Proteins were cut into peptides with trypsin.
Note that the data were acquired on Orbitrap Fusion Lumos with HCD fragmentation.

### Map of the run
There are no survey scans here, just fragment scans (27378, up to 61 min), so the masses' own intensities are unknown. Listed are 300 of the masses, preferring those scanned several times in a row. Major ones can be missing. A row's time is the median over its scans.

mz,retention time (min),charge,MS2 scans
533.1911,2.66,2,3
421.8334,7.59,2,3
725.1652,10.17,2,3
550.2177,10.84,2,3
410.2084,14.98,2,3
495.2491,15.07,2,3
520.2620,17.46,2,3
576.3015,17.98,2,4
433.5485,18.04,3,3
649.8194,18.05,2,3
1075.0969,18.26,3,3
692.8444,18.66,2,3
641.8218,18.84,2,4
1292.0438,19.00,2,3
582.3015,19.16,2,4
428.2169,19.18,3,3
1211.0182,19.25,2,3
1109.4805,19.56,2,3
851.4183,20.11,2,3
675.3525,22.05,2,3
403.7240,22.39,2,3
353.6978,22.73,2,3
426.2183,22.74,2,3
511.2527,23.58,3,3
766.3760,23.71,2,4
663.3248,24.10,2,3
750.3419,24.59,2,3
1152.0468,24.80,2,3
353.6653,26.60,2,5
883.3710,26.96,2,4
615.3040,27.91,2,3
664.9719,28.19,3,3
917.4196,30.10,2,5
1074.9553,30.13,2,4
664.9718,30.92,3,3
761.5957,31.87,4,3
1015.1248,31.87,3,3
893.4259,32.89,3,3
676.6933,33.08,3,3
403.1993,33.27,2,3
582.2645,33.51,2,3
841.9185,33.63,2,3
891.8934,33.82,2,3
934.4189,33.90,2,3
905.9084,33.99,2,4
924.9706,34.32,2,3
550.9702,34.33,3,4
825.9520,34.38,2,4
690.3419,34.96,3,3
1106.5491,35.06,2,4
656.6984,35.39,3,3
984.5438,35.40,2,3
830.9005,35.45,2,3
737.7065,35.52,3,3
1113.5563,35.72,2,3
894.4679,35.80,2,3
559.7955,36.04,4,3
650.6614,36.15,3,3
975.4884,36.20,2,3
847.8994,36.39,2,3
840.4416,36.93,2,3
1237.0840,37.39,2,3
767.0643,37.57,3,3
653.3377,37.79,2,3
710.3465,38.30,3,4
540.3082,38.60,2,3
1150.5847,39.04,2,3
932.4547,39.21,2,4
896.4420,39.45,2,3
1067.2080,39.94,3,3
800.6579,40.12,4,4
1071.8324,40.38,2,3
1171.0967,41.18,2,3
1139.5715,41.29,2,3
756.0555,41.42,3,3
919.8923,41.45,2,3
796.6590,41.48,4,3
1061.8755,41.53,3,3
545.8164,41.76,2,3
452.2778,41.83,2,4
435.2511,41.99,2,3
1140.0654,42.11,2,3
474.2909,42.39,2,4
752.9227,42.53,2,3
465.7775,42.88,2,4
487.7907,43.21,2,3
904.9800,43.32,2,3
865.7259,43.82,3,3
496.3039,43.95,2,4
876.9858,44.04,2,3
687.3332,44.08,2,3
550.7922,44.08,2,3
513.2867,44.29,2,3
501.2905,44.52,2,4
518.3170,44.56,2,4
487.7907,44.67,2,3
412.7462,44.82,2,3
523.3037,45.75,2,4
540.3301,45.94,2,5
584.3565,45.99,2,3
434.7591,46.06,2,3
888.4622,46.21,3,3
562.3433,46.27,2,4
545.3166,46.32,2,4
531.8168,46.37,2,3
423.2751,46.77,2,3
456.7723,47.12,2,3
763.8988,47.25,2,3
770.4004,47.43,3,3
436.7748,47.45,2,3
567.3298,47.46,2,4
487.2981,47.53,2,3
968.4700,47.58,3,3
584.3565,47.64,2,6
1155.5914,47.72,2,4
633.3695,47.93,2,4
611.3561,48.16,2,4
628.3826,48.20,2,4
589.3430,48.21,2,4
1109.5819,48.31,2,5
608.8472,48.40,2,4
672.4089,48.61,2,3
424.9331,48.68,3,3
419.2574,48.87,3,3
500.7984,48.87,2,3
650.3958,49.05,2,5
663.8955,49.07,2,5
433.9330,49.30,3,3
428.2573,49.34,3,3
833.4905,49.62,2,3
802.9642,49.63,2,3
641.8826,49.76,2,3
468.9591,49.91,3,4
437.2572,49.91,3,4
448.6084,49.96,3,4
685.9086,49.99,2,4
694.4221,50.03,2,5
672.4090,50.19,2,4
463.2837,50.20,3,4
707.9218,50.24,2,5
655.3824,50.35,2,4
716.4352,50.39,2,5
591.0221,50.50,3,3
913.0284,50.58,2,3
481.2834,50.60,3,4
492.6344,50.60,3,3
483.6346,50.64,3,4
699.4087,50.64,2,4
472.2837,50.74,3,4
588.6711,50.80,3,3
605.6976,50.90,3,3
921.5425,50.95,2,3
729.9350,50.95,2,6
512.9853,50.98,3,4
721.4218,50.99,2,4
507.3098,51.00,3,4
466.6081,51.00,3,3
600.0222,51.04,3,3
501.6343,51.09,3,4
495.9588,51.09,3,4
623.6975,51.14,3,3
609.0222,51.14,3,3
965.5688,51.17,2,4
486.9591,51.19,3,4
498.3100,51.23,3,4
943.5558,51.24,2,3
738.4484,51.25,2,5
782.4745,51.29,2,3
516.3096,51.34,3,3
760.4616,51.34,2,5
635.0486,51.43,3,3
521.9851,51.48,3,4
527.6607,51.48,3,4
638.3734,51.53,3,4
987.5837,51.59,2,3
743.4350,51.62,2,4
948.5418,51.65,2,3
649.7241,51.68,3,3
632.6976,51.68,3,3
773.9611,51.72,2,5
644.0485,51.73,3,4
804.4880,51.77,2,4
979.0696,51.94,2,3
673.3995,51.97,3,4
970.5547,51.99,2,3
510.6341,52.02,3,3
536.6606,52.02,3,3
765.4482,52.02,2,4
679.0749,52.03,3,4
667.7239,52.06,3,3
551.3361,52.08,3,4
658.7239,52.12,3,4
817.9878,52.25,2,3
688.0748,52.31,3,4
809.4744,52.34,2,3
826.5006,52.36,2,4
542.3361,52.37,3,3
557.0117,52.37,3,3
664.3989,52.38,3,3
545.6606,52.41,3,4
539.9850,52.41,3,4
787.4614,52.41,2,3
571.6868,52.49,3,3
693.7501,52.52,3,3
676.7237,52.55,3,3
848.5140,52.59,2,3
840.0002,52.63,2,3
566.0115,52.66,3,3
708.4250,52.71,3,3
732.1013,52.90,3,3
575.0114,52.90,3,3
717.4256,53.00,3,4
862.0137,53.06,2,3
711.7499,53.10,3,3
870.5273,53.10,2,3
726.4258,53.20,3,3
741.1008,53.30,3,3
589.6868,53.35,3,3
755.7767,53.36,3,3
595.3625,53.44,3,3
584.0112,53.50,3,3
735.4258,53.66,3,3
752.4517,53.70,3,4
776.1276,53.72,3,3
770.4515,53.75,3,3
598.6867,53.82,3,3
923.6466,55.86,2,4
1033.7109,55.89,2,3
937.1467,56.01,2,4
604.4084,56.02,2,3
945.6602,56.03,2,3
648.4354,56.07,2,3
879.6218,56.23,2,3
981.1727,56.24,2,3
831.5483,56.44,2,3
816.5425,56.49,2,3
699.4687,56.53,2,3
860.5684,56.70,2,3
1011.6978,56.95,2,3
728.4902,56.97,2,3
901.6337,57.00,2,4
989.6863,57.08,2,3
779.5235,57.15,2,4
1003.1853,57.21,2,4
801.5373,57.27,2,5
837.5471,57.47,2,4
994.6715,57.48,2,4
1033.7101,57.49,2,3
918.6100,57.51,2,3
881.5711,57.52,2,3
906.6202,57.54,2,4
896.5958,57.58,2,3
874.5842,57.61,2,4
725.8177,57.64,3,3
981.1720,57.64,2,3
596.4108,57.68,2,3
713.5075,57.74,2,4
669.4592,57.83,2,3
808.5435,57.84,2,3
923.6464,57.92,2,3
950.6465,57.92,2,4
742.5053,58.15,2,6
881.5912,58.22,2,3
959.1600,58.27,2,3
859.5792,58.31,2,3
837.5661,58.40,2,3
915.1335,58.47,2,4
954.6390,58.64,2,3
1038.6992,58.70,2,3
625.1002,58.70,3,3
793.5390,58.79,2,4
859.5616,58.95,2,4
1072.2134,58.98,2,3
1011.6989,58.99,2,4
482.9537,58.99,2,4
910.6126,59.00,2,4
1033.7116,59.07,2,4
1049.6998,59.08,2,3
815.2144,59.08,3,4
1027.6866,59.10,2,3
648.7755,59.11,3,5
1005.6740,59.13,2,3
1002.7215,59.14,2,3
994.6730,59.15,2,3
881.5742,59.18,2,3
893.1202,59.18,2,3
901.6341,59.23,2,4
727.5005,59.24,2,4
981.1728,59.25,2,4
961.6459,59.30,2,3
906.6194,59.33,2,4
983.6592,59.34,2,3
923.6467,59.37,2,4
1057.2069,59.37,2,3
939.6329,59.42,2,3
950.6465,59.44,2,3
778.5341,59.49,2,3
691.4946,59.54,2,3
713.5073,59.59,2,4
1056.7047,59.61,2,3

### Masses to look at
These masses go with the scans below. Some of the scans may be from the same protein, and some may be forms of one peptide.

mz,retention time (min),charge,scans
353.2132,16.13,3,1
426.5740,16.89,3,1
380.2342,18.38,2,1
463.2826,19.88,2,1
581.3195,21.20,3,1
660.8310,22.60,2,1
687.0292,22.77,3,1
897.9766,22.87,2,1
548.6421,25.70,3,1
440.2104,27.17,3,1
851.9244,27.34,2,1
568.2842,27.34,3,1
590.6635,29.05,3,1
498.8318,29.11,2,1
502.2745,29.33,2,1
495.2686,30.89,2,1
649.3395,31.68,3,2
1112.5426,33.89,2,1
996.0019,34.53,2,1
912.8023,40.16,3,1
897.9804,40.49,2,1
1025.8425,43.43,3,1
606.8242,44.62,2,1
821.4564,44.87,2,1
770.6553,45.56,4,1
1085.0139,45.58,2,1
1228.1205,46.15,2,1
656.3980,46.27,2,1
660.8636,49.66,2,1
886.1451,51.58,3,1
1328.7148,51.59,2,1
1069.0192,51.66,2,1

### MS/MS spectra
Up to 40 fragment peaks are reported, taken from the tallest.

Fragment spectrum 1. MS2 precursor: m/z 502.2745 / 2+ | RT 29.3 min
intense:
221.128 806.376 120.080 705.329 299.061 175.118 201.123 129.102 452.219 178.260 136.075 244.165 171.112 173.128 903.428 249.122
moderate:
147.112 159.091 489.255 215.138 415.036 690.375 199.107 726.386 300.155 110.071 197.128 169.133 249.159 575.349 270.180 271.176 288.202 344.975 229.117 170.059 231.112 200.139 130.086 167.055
Peak annotations: 175.118 y1, 575.349 y5, 690.375 y6
Suggested sequence: EALDSLVTR
How sure: 60%

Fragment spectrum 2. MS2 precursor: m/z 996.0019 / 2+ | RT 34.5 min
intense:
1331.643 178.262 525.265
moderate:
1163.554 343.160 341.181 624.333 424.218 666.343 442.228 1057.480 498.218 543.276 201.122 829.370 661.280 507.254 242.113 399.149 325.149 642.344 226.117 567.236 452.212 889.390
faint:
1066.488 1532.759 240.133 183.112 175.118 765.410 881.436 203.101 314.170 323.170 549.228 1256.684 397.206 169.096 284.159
Peak annotations: 203.101 b2, 240.133 APA internal, 242.113 b3-H2O, 343.160 b4-H2O, 399.149 PADD internal, 442.228 b5-H2O, 452.212 PAPAD internal, 498.218 PADDV internal, 543.276 b6-H2O, 567.236 PAPADD internal, 642.344 b7-H2O, 661.280 PADDVY internal, 666.343 y6, 765.410 y7, 1163.554 y11, 1331.643 y13
Suggested sequence: TTGTVTVPAPADDVYIDAGK
How sure: 90%

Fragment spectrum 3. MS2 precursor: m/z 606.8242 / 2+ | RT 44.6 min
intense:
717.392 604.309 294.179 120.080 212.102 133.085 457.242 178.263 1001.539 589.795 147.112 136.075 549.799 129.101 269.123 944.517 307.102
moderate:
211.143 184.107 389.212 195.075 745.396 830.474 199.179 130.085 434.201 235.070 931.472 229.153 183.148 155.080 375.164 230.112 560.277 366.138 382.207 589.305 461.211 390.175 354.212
Peak annotations: 120.080 F immonium, 129.101 y1-H2O, 130.085 y1-NH3, 136.075 Y immonium, 147.112 y1, 155.080 PG internal, 184.107 a2, 195.075 b2-NH3, 212.102 b2, 269.123 b3, 294.179 y2, 366.138 b4-NH3, 382.207 PGNI internal, 457.242 y3, 549.799 y9(2+), 604.309 y4, 717.392 y5, 830.474 y6, 944.517 y7, 1001.539 y8
Suggested sequence: NPGNILFYFK
How sure: 99%

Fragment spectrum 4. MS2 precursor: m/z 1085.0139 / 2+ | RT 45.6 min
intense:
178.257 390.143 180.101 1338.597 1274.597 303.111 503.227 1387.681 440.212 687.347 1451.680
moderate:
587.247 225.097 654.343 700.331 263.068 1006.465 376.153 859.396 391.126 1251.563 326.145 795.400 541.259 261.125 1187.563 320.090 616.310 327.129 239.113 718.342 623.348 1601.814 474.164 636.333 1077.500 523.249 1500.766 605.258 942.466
Peak annotations: 225.097 SH internal, 239.113 y2-CH4SO, 261.125 b2, 263.068 M[Oxidation]D internal, 303.111 y2, 320.090 M[Oxidation]DG internal, 326.145 y3-CH4SO, 376.153 b3, 390.143 y3, 391.126 M[Oxidation]DGA internal, 440.212 b5-CH4SO, 503.227 y4, 541.259 b6-CH4SO, 587.247 b6-H2O, 605.258 b6, 616.310 y5, 623.348 y6-CH4SO, 654.343 b7-CH4SO, 687.347 y6, 700.331 b7-H2O, 718.342 b7, 795.400 y8-CH4SO, 859.396 y8, 942.466 y9-CH4SO, 1006.465 y9, 1077.500 y10, 1187.563 y12-CH4SO, 1251.563 y12, 1274.597 y13-CH4SO, 1338.597 y13, 1387.681 y14-CH4SO, 1451.680 y14, 1500.766 y15-CH4SO, 1601.814 y16-CH4SO
Suggested sequence: LM[Oxidation]DGATLLSSSAFGDALISHM[Oxidation]
How sure: 99%

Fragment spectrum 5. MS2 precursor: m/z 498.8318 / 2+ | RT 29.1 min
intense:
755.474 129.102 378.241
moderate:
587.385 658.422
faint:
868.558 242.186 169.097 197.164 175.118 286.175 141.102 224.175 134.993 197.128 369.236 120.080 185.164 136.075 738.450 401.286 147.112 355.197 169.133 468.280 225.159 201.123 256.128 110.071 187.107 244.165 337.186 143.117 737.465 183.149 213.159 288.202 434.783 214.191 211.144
Peak annotations: 141.102 PA-CO internal, 169.097 PA internal, 175.118 y1, 183.149 LP-CO internal, 185.164 VL-CO internal, 187.107 SV internal, 197.128 b4-NH3(2+), 211.144 LP internal, 213.159 VL internal, 214.191 a2, 224.175 b2-H2O, 225.159 b2-NH3, 242.186 b2, 256.128 PAS internal, 288.202 y2, 355.197 PASV internal, 369.236 y7-H2O(2+), 378.241 y7(2+), 401.286 y3, 434.783 y8(2+), 468.280 PASVL internal, 587.385 y5, 658.422 y6, 737.465 y7-H2O, 738.450 y7-NH3, 755.474 y7, 868.558 y8
Suggested sequence: KLPASVLLR
How sure: 99%

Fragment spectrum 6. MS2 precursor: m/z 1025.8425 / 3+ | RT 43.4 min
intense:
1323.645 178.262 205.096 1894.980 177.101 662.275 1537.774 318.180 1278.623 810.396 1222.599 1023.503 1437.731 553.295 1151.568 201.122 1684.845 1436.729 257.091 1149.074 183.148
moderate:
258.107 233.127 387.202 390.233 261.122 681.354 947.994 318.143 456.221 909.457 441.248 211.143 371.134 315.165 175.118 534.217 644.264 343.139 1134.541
Peak annotations: 177.101 a2, 183.148 PL-CO internal, 201.122 LS internal, 205.096 b2, 211.143 PL internal, 233.127 PY-CO internal, 258.107 EQ internal, 261.122 PY internal, 315.165 LSN internal, 318.143 PYG internal, 318.180 b3, 387.202 b4-H2O, 390.233 y3, 534.217 PYGSE internal, 553.295 y4, 662.275 PYGSEQ internal, 681.354 y5, 810.396 y6, 909.457 y7, 947.994 y16(2+), 1023.503 y8, 1134.541 y9-NH3, 1151.568 y9, 1222.599 y10, 1278.623 y22(2+), 1323.645 y11, 1436.729 y12, 1437.731 y12 13C, 1537.774 y13, 1684.845 y14, 1894.980 y16
Suggested sequence: GFLSNPYGSEQPLFTITAQNVEQYKDK with an M+1 precursor
How sure: 99%

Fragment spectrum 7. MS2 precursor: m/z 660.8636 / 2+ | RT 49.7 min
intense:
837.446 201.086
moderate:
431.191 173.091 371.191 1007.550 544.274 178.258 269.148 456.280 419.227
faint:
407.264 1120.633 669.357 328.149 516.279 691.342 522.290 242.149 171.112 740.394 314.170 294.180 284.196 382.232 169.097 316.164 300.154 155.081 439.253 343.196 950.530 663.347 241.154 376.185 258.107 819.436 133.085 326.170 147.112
Peak annotations: 147.112 y1, 169.097 PA internal, 171.112 LG internal, 173.091 a2, 201.086 b2, 284.196 LGL internal, 294.180 y2, 300.154 ELG internal, 314.170 b3, 316.164 PAF internal, 343.196 a4, 371.191 b4, 376.185 FDL internal, 407.264 y3, 419.227 y7(2+), 431.191 PAFD internal, 522.290 y4, 544.274 PAFDL internal, 669.357 y5, 691.342 PAFDLF internal, 740.394 y6, 819.436 y7-H2O, 837.446 y7, 950.530 y8, 1007.550 y9, 1120.633 y10
Suggested sequence: AELGLPAFDLFK
How sure: 99%

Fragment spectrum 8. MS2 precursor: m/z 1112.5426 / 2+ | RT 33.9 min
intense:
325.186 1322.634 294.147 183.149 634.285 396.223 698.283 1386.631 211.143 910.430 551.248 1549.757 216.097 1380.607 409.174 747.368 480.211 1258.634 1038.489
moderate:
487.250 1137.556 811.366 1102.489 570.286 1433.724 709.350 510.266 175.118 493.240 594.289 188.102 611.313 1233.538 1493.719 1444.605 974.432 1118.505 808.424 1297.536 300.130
Peak annotations: 188.102 a2, 216.097 b2, 294.147 y2, 300.130 NAGG internal, 325.186 PIN internal, 396.223 PINA internal, 409.174 y3, 480.211 y4, 487.250 y5-CH4SO, 510.266 PINAGG internal, 551.248 y5, 594.289 b6-NH3, 611.313 b6, 634.285 y6-CH4SO, 698.283 y6, 747.368 y7-CH4SO, 811.366 y7, 910.430 y8-CH4SO, 974.432 y8, 1038.489 y9-CH4SO, 1102.489 y9, 1137.556 y10-CH4SO, 1322.634 y12-CH4SO, 1386.631 y12, 1549.757 y15-CH4SO
Suggested sequence: NTPINAGGIGQVQYIM[Oxidation]AADM[Oxidation]K
How sure: 99%

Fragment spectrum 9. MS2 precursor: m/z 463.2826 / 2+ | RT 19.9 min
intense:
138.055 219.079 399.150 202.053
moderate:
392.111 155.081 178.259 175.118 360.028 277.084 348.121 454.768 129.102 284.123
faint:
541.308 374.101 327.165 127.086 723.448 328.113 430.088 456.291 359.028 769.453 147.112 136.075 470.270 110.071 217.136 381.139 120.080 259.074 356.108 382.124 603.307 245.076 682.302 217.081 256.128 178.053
Peak annotations: 175.118 y1, 454.768 precursor-NH3(2+), 456.291 y4, 470.270 b4, 541.308 b5, 769.453 y7
Suggested sequence: RAIEAPLR
How sure: 90%

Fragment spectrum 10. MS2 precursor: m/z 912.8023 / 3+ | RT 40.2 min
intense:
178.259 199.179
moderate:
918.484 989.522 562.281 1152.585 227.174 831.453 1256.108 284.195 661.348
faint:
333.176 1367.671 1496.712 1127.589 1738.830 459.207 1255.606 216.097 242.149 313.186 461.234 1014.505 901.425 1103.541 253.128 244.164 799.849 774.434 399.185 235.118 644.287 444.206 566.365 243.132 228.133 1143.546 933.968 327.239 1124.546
Peak annotations: 199.179 a2, 216.097 SQ internal, 227.174 b2, 242.149 IGA internal, 243.132 EI internal, 284.195 b3, 313.186 IGAA internal, 333.176 y3, 444.206 y4-NH3, 459.207 EIES internal, 461.234 y4, 562.281 y5, 661.348 y6, 774.434 y7, 831.453 y8, 918.484 y9, 933.968 y17(2+), 989.522 y10, 1127.589 b11, 1152.585 y11, 1255.606 y24(2+), 1256.108 y24(2+) 13C, 1367.671 y13, 1496.712 y14, 1738.830 y16
Suggested sequence: IIGAATDEVKEIESQYASGLVTQGEK
How sure: 99%

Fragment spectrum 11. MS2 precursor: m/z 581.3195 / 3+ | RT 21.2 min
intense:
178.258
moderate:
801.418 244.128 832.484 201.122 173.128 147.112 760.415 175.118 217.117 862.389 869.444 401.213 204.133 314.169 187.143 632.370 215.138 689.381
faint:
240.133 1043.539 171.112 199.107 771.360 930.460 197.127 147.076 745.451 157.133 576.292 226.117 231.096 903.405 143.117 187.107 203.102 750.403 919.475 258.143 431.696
Peak annotations: none
Suggested sequence: unknown

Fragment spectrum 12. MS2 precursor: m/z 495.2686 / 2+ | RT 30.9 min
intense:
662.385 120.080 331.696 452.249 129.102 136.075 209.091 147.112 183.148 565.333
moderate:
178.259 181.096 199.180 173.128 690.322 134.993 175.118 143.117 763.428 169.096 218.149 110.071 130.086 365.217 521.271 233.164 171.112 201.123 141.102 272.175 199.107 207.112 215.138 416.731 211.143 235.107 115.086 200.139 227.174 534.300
Peak annotations: 120.080 F immonium, 129.102 y1-H2O, 130.086 y1-NH3, 147.112 y1, 183.148 PL-CO internal, 199.107 a2, 200.139 y2-H2O, 201.123 y2-NH3, 207.112 SF-CO internal, 209.091 b2-H2O, 211.143 PL internal, 218.149 y2, 235.107 SF internal, 331.696 y6(2+), 365.217 y3, 452.249 y4, 565.333 y5, 662.385 y6, 763.428 y7
Suggested sequence: EPTPLSFAK
How sure: 99%

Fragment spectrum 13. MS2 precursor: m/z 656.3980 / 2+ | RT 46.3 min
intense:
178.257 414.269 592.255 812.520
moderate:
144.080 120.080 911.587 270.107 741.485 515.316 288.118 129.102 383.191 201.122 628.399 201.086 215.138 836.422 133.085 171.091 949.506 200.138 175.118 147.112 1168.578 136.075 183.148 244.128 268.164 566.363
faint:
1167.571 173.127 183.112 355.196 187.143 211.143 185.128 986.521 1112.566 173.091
Peak annotations: 129.102 y1-H2O, 147.112 y1, 173.091 a2, 200.138 y2-H2O, 201.086 b2, 201.122 y2-NH3, 268.164 PVA internal, 270.107 b3-H2O, 288.118 b3, 383.191 b4-H2O, 414.269 y4, 515.316 y5, 628.399 y6, 741.485 y7, 812.520 y8, 911.587 y9
Suggested sequence: AESLVALLTPVAK
How sure: 99%

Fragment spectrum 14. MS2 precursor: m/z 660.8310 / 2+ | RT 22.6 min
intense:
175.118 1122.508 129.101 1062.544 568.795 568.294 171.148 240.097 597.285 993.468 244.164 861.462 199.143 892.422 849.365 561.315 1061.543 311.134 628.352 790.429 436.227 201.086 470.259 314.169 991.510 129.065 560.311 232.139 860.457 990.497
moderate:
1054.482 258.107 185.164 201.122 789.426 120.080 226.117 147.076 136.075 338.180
Peak annotations: 120.080 F immonium, 171.148 a2, 175.118 y1, 199.143 b2, 892.422 y9, 993.468 y10, 1122.508 y11
Suggested sequence: VVETGGNAFAAER
How sure: 90%

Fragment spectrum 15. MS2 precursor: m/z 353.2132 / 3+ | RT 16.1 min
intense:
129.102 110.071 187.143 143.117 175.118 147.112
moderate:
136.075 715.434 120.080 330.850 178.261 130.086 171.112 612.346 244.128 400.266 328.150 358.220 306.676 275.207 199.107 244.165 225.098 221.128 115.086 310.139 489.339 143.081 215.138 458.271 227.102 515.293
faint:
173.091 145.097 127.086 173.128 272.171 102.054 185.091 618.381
Peak annotations: 102.054 E immonium, 129.102 y1-H2O, 130.086 y1-NH3, 143.117 a2, 147.112 y1, 171.112 b2, 244.128 AAT internal, 275.207 y2, 310.139 TPE-H2O internal, 328.150 TPE internal, 358.220 y6(2+), 489.339 y4, 618.381 y5, 715.434 y6
Suggested sequence: VAATPETIKK
How sure: 99%

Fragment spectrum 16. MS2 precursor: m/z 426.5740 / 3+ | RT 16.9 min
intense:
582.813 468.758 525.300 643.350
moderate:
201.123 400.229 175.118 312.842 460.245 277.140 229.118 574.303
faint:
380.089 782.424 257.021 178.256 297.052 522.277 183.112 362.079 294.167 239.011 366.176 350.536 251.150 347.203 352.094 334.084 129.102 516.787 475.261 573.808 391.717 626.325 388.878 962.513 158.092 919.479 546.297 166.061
Peak annotations: 158.092 y1-NH3, 175.118 y1, 201.123 a2, 229.118 b2, 251.150 IH internal, 294.167 HR internal, 312.842 y8(3+), 347.203 y3, 350.536 y9(3+), 366.176 DIH internal, 388.878 y10(3+), 391.717 y7-NH3(2+), 400.229 y7(2+), 460.245 y8-NH3(2+), 468.758 y8(2+), 475.261 y4, 522.277 DIHR internal, 525.300 y9(2+), 546.297 y5, 573.808 y10-H2O(2+), 574.303 y10-NH3(2+), 582.813 y10(2+), 626.325 y6-NH3, 643.350 y6, 782.424 y7-NH3, 919.479 y8-NH3
Suggested sequence: IDIHRPAQTAR
How sure: 99%

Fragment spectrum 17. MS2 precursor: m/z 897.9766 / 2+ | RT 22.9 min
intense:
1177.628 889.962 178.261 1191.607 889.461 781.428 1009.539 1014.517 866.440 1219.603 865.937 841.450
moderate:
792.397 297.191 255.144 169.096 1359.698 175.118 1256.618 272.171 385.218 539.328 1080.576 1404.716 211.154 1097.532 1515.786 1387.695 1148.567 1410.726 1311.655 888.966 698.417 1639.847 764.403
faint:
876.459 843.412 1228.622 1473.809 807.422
Peak annotations: 175.118 y1, 255.144 y2-NH3, 272.171 y2, 385.218 b3, 539.328 y5, 698.417 b6, 764.403 y7-NH3, 781.428 y7, 888.966 precursor-H2O(2+), 889.461 precursor-NH3(2+), 889.962 precursor-NH3(2+) 13C, 1014.517 b9, 1097.532 y10, 1228.622 a11, 1256.618 b11, 1311.655 y12, 1410.726 y13
Suggested sequence: RVEVTISNDNQPVAPR
How sure: 90%

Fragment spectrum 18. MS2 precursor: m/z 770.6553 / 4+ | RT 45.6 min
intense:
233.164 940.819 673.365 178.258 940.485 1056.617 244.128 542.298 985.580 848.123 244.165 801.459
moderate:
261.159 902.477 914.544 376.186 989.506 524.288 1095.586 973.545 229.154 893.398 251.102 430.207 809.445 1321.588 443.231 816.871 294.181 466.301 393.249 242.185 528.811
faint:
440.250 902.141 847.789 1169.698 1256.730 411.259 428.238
Peak annotations: 233.164 a2, 242.185 LK internal, 244.165 y2, 261.159 b2, 376.186 b3, 430.207 PAFN internal, 528.811 y10(2+), 673.365 y6, 801.459 y7, 809.445 y22(3+), 847.789 y23(3+), 902.141 y24(3+), 902.477 y24(3+) 13C, 914.544 y8, 940.485 y25(3+), 940.819 y25(3+) 13C, 985.580 y9, 989.506 y26(3+), 1056.617 y10, 1169.698 y11, 1256.730 y12
Suggested sequence: LFDYDETIRPETTLESLAALKPAFNPK
How sure: 99%

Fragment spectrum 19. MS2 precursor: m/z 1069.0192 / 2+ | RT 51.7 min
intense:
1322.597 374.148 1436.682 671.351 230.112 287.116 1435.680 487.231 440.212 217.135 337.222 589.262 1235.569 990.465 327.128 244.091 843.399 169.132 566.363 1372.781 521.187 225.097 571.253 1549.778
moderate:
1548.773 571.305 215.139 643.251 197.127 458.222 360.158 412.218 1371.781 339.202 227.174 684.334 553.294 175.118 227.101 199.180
Peak annotations: 197.127 TL-H2O internal, 199.180 LL-CO internal, 215.139 TL internal, 217.135 a2, 225.097 SH internal, 227.174 LL internal, 230.112 GAT internal, 244.091 DGA internal, 287.116 y2, 360.158 b3, 374.148 y3, 487.231 y4, 571.253 b6-H2O, 589.262 b6, 671.351 y6, 684.334 b7-H2O, 843.399 y8, 990.465 y9, 1235.569 y12, 1322.597 y13, 1435.680 y14, 1436.682 y14 13C, 1548.773 y15, 1549.778 y15 13C
Suggested sequence: LMDGATLLSSSAFGDALISHM
How sure: 99%

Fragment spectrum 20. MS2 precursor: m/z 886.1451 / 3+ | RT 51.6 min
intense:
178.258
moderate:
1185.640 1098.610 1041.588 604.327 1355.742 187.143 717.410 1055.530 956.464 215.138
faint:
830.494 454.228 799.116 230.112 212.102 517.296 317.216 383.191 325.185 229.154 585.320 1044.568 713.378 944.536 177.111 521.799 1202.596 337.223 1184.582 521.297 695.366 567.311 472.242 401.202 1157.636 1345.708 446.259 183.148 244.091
Peak annotations: 187.143 a2, 212.102 PN internal, 215.138 b2, 244.091 GAD internal, 317.216 y3, 325.185 PNL internal, 383.191 b4-H2O, 401.202 b4, 446.259 y4, 454.228 b5-H2O, 472.242 b5, 517.296 y5, 521.297 y10(2+), 521.799 y10(2+) 13C, 567.311 b6-H2O, 585.320 b6, 604.327 y6, 695.366 b7-H2O, 713.378 b7, 717.410 y7, 830.494 y8, 944.536 y9, 956.464 b10, 1041.588 y10, 1055.530 b11, 1098.610 y11, 1184.582 b12-H2O, 1185.640 y12, 1202.596 b12, 1355.742 y14
Suggested sequence: TLADALQGADVFVGLSGPNLLSAEGLK
How sure: 99%

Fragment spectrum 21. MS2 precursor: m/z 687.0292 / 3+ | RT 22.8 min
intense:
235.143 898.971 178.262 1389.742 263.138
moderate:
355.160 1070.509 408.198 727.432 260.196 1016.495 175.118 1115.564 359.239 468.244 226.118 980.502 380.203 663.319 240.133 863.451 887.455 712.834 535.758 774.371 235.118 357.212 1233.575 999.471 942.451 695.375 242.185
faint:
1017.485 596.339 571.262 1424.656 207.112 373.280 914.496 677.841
Peak annotations: 226.118 QP internal, 235.118 HP internal, 235.143 a2, 242.185 y2-H2O, 260.196 y2, 263.138 b2, 355.160 PQE internal, 373.280 y3, 468.244 PQEL internal, 596.339 PQELK internal, 663.319 PHTAQQ internal, 695.375 y12(2+), 727.432 y6, 863.451 y16(2+), 898.971 y17(2+), 980.502 y18(2+), 1389.742 y12
Suggested sequence: VYAGAAHPHTAQQPQELKI
How sure: 90%

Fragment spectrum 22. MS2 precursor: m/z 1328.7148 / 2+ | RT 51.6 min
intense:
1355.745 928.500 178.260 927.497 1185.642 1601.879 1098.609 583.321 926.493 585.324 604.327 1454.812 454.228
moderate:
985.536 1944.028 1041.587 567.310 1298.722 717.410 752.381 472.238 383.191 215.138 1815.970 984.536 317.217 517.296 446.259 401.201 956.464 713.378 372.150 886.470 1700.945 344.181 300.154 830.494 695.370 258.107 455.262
The same neutral mass as scan 20, in a different charge state and at about the same time. Recurring here: that scan's y5, y6, y7, y8, y10, y11, y12 and y14.
Peak annotations: 215.138 b2, 258.107 ADA internal, 300.154 LAD internal, 317.217 y3, 372.150 QGAD internal, 383.191 b4-H2O, 401.201 b4, 446.259 y4, 454.228 b5-H2O, 472.238 b5, 517.296 y5, 567.310 b6-H2O, 585.324 b6, 604.327 y6, 695.370 b7-H2O, 713.378 b7, 717.410 y7, 830.494 y8, 956.464 b10, 1041.587 y10, 1098.609 y11, 1185.642 y12, 1298.722 y13, 1355.745 y14, 1454.812 y15, 1601.879 y16, 1700.945 y17, 1815.970 y18, 1944.028 y20
Suggested sequence: TLADALQGADVFVGLSGPNLLSAEGLK
How sure: 99%

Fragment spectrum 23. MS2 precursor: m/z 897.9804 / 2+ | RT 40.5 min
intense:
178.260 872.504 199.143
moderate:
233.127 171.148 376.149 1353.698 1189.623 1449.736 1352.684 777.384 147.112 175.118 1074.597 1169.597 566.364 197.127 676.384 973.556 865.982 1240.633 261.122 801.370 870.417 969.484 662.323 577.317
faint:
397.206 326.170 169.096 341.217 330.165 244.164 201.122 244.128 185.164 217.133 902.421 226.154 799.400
Peak annotations: 147.112 y1, 171.148 a2, 199.143 b2, 330.165 VTE internal, 376.149 PYD internal, 577.317 y5, 676.384 y6, 872.504 y8, 973.556 y9, 1074.597 y10, 1189.623 y11, 1352.684 y12, 1353.698 y12 13C, 1449.736 y13
Suggested sequence: VVFPYDTTPVVTESIK
How sure: 99%

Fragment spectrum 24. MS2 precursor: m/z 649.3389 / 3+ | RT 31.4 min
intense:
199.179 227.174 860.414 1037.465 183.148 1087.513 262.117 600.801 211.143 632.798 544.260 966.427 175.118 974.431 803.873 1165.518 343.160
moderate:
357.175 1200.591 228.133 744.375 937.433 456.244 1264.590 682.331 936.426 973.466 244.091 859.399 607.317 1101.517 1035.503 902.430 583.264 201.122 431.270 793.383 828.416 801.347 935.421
Peak annotations: 175.118 y1, 199.179 a2, 227.174 b2, 228.133 LN internal, 244.091 NE internal, 343.160 NEV internal, 357.175 LNE internal, 431.270 y3, 456.244 LNEV internal, 583.264 y10(2+), 600.801 y11-CH4SO(2+), 632.798 y11(2+), 682.331 y12(2+), 803.873 y14(2+), 828.416 y15-CH4SO(2+), 860.414 y15(2+), 902.430 y8-CH4SO, 966.427 y8, 973.466 y9-CH4SO, 1037.465 y9, 1101.517 y10-CH4SO, 1165.518 y10, 1200.591 y11-CH4SO, 1264.590 y11
Suggested sequence: ILLNEVVQAGDM[Oxidation]TDKQR
How sure: 99%

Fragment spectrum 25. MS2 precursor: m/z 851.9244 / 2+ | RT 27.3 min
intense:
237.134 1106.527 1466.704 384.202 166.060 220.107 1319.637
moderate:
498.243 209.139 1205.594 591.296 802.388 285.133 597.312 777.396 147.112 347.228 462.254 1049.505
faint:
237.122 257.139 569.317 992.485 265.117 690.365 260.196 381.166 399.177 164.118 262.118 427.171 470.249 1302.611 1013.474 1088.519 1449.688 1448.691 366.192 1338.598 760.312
Peak annotations: 147.112 y1, 209.139 a2, 237.134 b2, 257.139 HF-CO internal, 260.196 y2, 262.118 FN internal, 285.133 HF internal, 347.228 y3, 366.192 b3-H2O, 384.202 b3, 399.177 HFN internal, 462.254 y4, 470.249 a4, 498.243 b4, 569.317 a5, 591.296 y5, 597.312 b5, 690.365 y6, 777.396 y7, 802.388 y15(2+), 992.485 y9, 1013.474 b10, 1049.505 y10, 1088.519 y11-H2O, 1106.527 y11, 1205.594 y12, 1302.611 y13-NH3, 1319.637 y13, 1338.598 b13-H2O, 1448.691 y14-H2O, 1449.688 y14-NH3, 1466.704 y14
Suggested sequence: VHFNVGGSQSVEDSLK
How sure: 99%

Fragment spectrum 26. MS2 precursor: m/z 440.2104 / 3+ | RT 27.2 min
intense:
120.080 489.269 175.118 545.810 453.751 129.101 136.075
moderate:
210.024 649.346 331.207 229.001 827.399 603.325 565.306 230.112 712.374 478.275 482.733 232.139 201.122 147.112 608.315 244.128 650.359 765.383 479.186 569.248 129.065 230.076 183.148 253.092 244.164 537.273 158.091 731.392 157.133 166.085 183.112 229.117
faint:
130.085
Peak annotations: 120.080 F immonium, 129.065 b2, 158.091 y1-NH3, 175.118 y1, 232.139 y2, 331.207 y3, 478.275 y4, 479.186 PEHD internal, 482.733 y8(2+), 565.306 y5, 712.374 y6, 827.399 y7
Suggested sequence: GAPEHDFSFVGR
How sure: 99%

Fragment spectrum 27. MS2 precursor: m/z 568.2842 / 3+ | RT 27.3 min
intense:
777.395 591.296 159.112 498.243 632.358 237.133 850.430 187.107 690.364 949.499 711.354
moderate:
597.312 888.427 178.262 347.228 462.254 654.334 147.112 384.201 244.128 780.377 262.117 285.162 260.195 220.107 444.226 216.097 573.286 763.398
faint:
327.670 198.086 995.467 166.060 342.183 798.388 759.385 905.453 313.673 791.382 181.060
The same neutral mass as scan 25, at another charge and at about the same time. The peaks in common include scan 25's b5, y1, y2, y3, y4, y5, y6 and y7.
Peak annotations: 147.112 y1, 159.112 SV-CO internal, 187.107 SV internal, 198.086 SQ-H2O internal, 216.097 SQ internal, 237.133 b2, 260.195 y2, 262.117 FN internal, 327.670 b6(2+), 347.228 y3, 384.201 b3, 444.226 y8-H2O(2+), 462.254 y4, 498.243 b4, 573.286 y5-H2O, 591.296 y5, 597.312 b5, 654.334 b6, 690.364 y6, 711.354 b7, 759.385 y7-H2O, 777.395 y7, 780.377 b8-H2O, 798.388 b8, 888.427 y8-NH3, 905.453 y8, 995.467 b10-H2O
Suggested sequence: VHFNVGGSQSVEDSLK
How sure: 99%

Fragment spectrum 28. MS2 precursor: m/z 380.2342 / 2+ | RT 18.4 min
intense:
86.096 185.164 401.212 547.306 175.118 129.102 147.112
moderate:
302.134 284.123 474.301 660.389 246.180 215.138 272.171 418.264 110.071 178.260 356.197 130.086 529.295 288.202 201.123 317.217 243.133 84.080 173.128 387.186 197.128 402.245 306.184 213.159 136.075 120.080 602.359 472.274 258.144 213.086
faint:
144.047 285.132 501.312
Peak annotations: 84.080 K-NH3 immonium, 86.096 L/I immonium, 129.102 y1-H2O, 130.086 y1-NH3, 147.112 y1, 185.164 a2, 201.123 y4-NH3(2+), 213.159 b2, 215.138 IE-CO internal, 243.133 IE internal, 246.180 y2, 284.123 ETA-H2O internal, 302.134 ETA internal, 317.217 y3, 418.264 y4, 529.295 y5-H2O, 547.306 y5, 660.389 y6
Suggested sequence: VIETAVK
How sure: 99%

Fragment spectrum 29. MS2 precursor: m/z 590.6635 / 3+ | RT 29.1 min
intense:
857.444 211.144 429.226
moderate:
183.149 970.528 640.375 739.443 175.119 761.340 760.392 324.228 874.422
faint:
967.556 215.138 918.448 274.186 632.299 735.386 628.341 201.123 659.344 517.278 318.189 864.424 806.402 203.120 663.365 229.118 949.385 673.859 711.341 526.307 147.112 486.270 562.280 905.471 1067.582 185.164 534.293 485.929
Peak annotations: 147.112 y1, 562.280 y5, 640.375 b6, 739.443 b7, 918.448 y8, 967.556 b9
Suggested sequence: LRGEIAVLDIQDDKGK
How sure: 90%
Likely also present: LPLPTAQGEVR [z=2] - 175.119 y1, 211.144 b2, 274.186 y2, 324.228 b3, 659.344 y6, 760.392 y7, 857.444 y8, 970.528 y9, 1067.582 y10

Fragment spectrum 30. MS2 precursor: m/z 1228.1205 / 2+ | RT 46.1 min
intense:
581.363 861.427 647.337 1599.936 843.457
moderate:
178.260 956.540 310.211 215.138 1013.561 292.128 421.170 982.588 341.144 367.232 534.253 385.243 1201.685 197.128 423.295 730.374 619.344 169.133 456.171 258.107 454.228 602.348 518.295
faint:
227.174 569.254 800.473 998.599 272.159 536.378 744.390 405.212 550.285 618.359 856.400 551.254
Peak annotations: 861.427 y8
Suggested sequence: SILEGVLLDTM[Oxidation]YEIPSQSEVSK with an M+1 precursor
How sure: 55%
Lower-ranked matches: GPFMRRGPPFPPPPPGTMFGASR with an M+1 precursor, 5%

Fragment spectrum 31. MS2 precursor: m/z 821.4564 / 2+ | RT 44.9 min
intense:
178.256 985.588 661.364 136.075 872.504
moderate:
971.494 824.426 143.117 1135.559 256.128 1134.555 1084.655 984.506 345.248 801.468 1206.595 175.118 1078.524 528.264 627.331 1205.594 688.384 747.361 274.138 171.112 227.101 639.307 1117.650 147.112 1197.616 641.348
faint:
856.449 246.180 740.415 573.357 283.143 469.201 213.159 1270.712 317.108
Peak annotations: 143.117 a2, 147.112 y1, 171.112 b2, 246.180 y2, 317.108 GGSD internal, 345.248 y3, 469.201 b6-H2O, 573.357 y5, 639.307 b8-H2O, 688.384 y6, 801.468 y7, 872.504 y8, 985.588 y9, 1084.655 y10, 1270.712 y12
Suggested sequence: GLGGSDAVLALDEVVVK
How sure: 99%

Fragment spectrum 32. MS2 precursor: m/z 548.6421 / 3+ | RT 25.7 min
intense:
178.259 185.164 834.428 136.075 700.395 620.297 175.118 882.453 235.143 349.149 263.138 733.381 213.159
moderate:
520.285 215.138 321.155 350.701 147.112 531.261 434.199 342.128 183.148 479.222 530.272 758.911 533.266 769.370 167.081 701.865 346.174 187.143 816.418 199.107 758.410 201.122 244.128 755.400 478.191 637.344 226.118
Peak annotations: 175.118 y1, 350.701 y6(2+), 637.344 y12(2+), 700.395 y6, 701.865 y13(2+), 758.410 y14(2+), 758.911 y14(2+) 13C, 816.418 b8
Suggested sequence: KLEGPSGFKPIDTVR
How sure: 90%
Likely also present: VYTLSVSGDR [z=2] - 263.138 b2, 434.199 y4, 533.266 y5, 620.297 y6, 733.381 y7, 834.428 y8

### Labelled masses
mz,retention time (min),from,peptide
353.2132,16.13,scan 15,VAATPETIKK
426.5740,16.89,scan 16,IDIHRPAQTAR
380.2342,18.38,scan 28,VIETAVK
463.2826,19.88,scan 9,RAIEAPLR
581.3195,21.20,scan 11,unknown
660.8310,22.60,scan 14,VVETGGNAFAAER
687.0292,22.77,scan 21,VYAGAAHPHTAQQPQELKI
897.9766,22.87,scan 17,RVEVTISNDNQPVAPR
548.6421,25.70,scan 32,KLEGPSGFKPIDTVR
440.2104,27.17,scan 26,GAPEHDFSFVGR
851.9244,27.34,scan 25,VHFNVGGSQSVEDSLK
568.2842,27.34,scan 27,VHFNVGGSQSVEDSLK
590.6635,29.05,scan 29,LRGEIAVLDIQDDKGK
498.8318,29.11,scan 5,KLPASVLLR
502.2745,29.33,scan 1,EALDSLVTR (uncertain)
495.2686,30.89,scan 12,EPTPLSFAK
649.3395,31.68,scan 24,ILLNEVVQAGDM[Oxidation]TDKQR
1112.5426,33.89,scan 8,NTPINAGGIGQVQYIM[Oxidation]AADM[Oxidation]K
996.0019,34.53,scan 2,TTGTVTVPAPADDVYIDAGK
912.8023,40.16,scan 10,IIGAATDEVKEIESQYASGLVTQGEK
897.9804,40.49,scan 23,VVFPYDTTPVVTESIK
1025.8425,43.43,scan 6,GFLSNPYGSEQPLFTITAQNVEQYKDK with an M+1 precursor
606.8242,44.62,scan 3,NPGNILFYFK
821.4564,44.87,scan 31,GLGGSDAVLALDEVVVK
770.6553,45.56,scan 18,LFDYDETIRPETTLESLAALKPAFNPK
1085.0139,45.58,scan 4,LM[Oxidation]DGATLLSSSAFGDALISHM[Oxidation]
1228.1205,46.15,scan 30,SILEGVLLDTM[Oxidation]YEIPSQSEVSK with an M+1 precursor (uncertain)
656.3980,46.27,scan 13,AESLVALLTPVAK
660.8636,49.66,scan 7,AELGLPAFDLFK
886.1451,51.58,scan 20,TLADALQGADVFVGLSGPNLLSAEGLK
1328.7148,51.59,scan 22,TLADALQGADVFVGLSGPNLLSAEGLK
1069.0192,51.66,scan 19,LMDGATLLSSSAFGDALISHM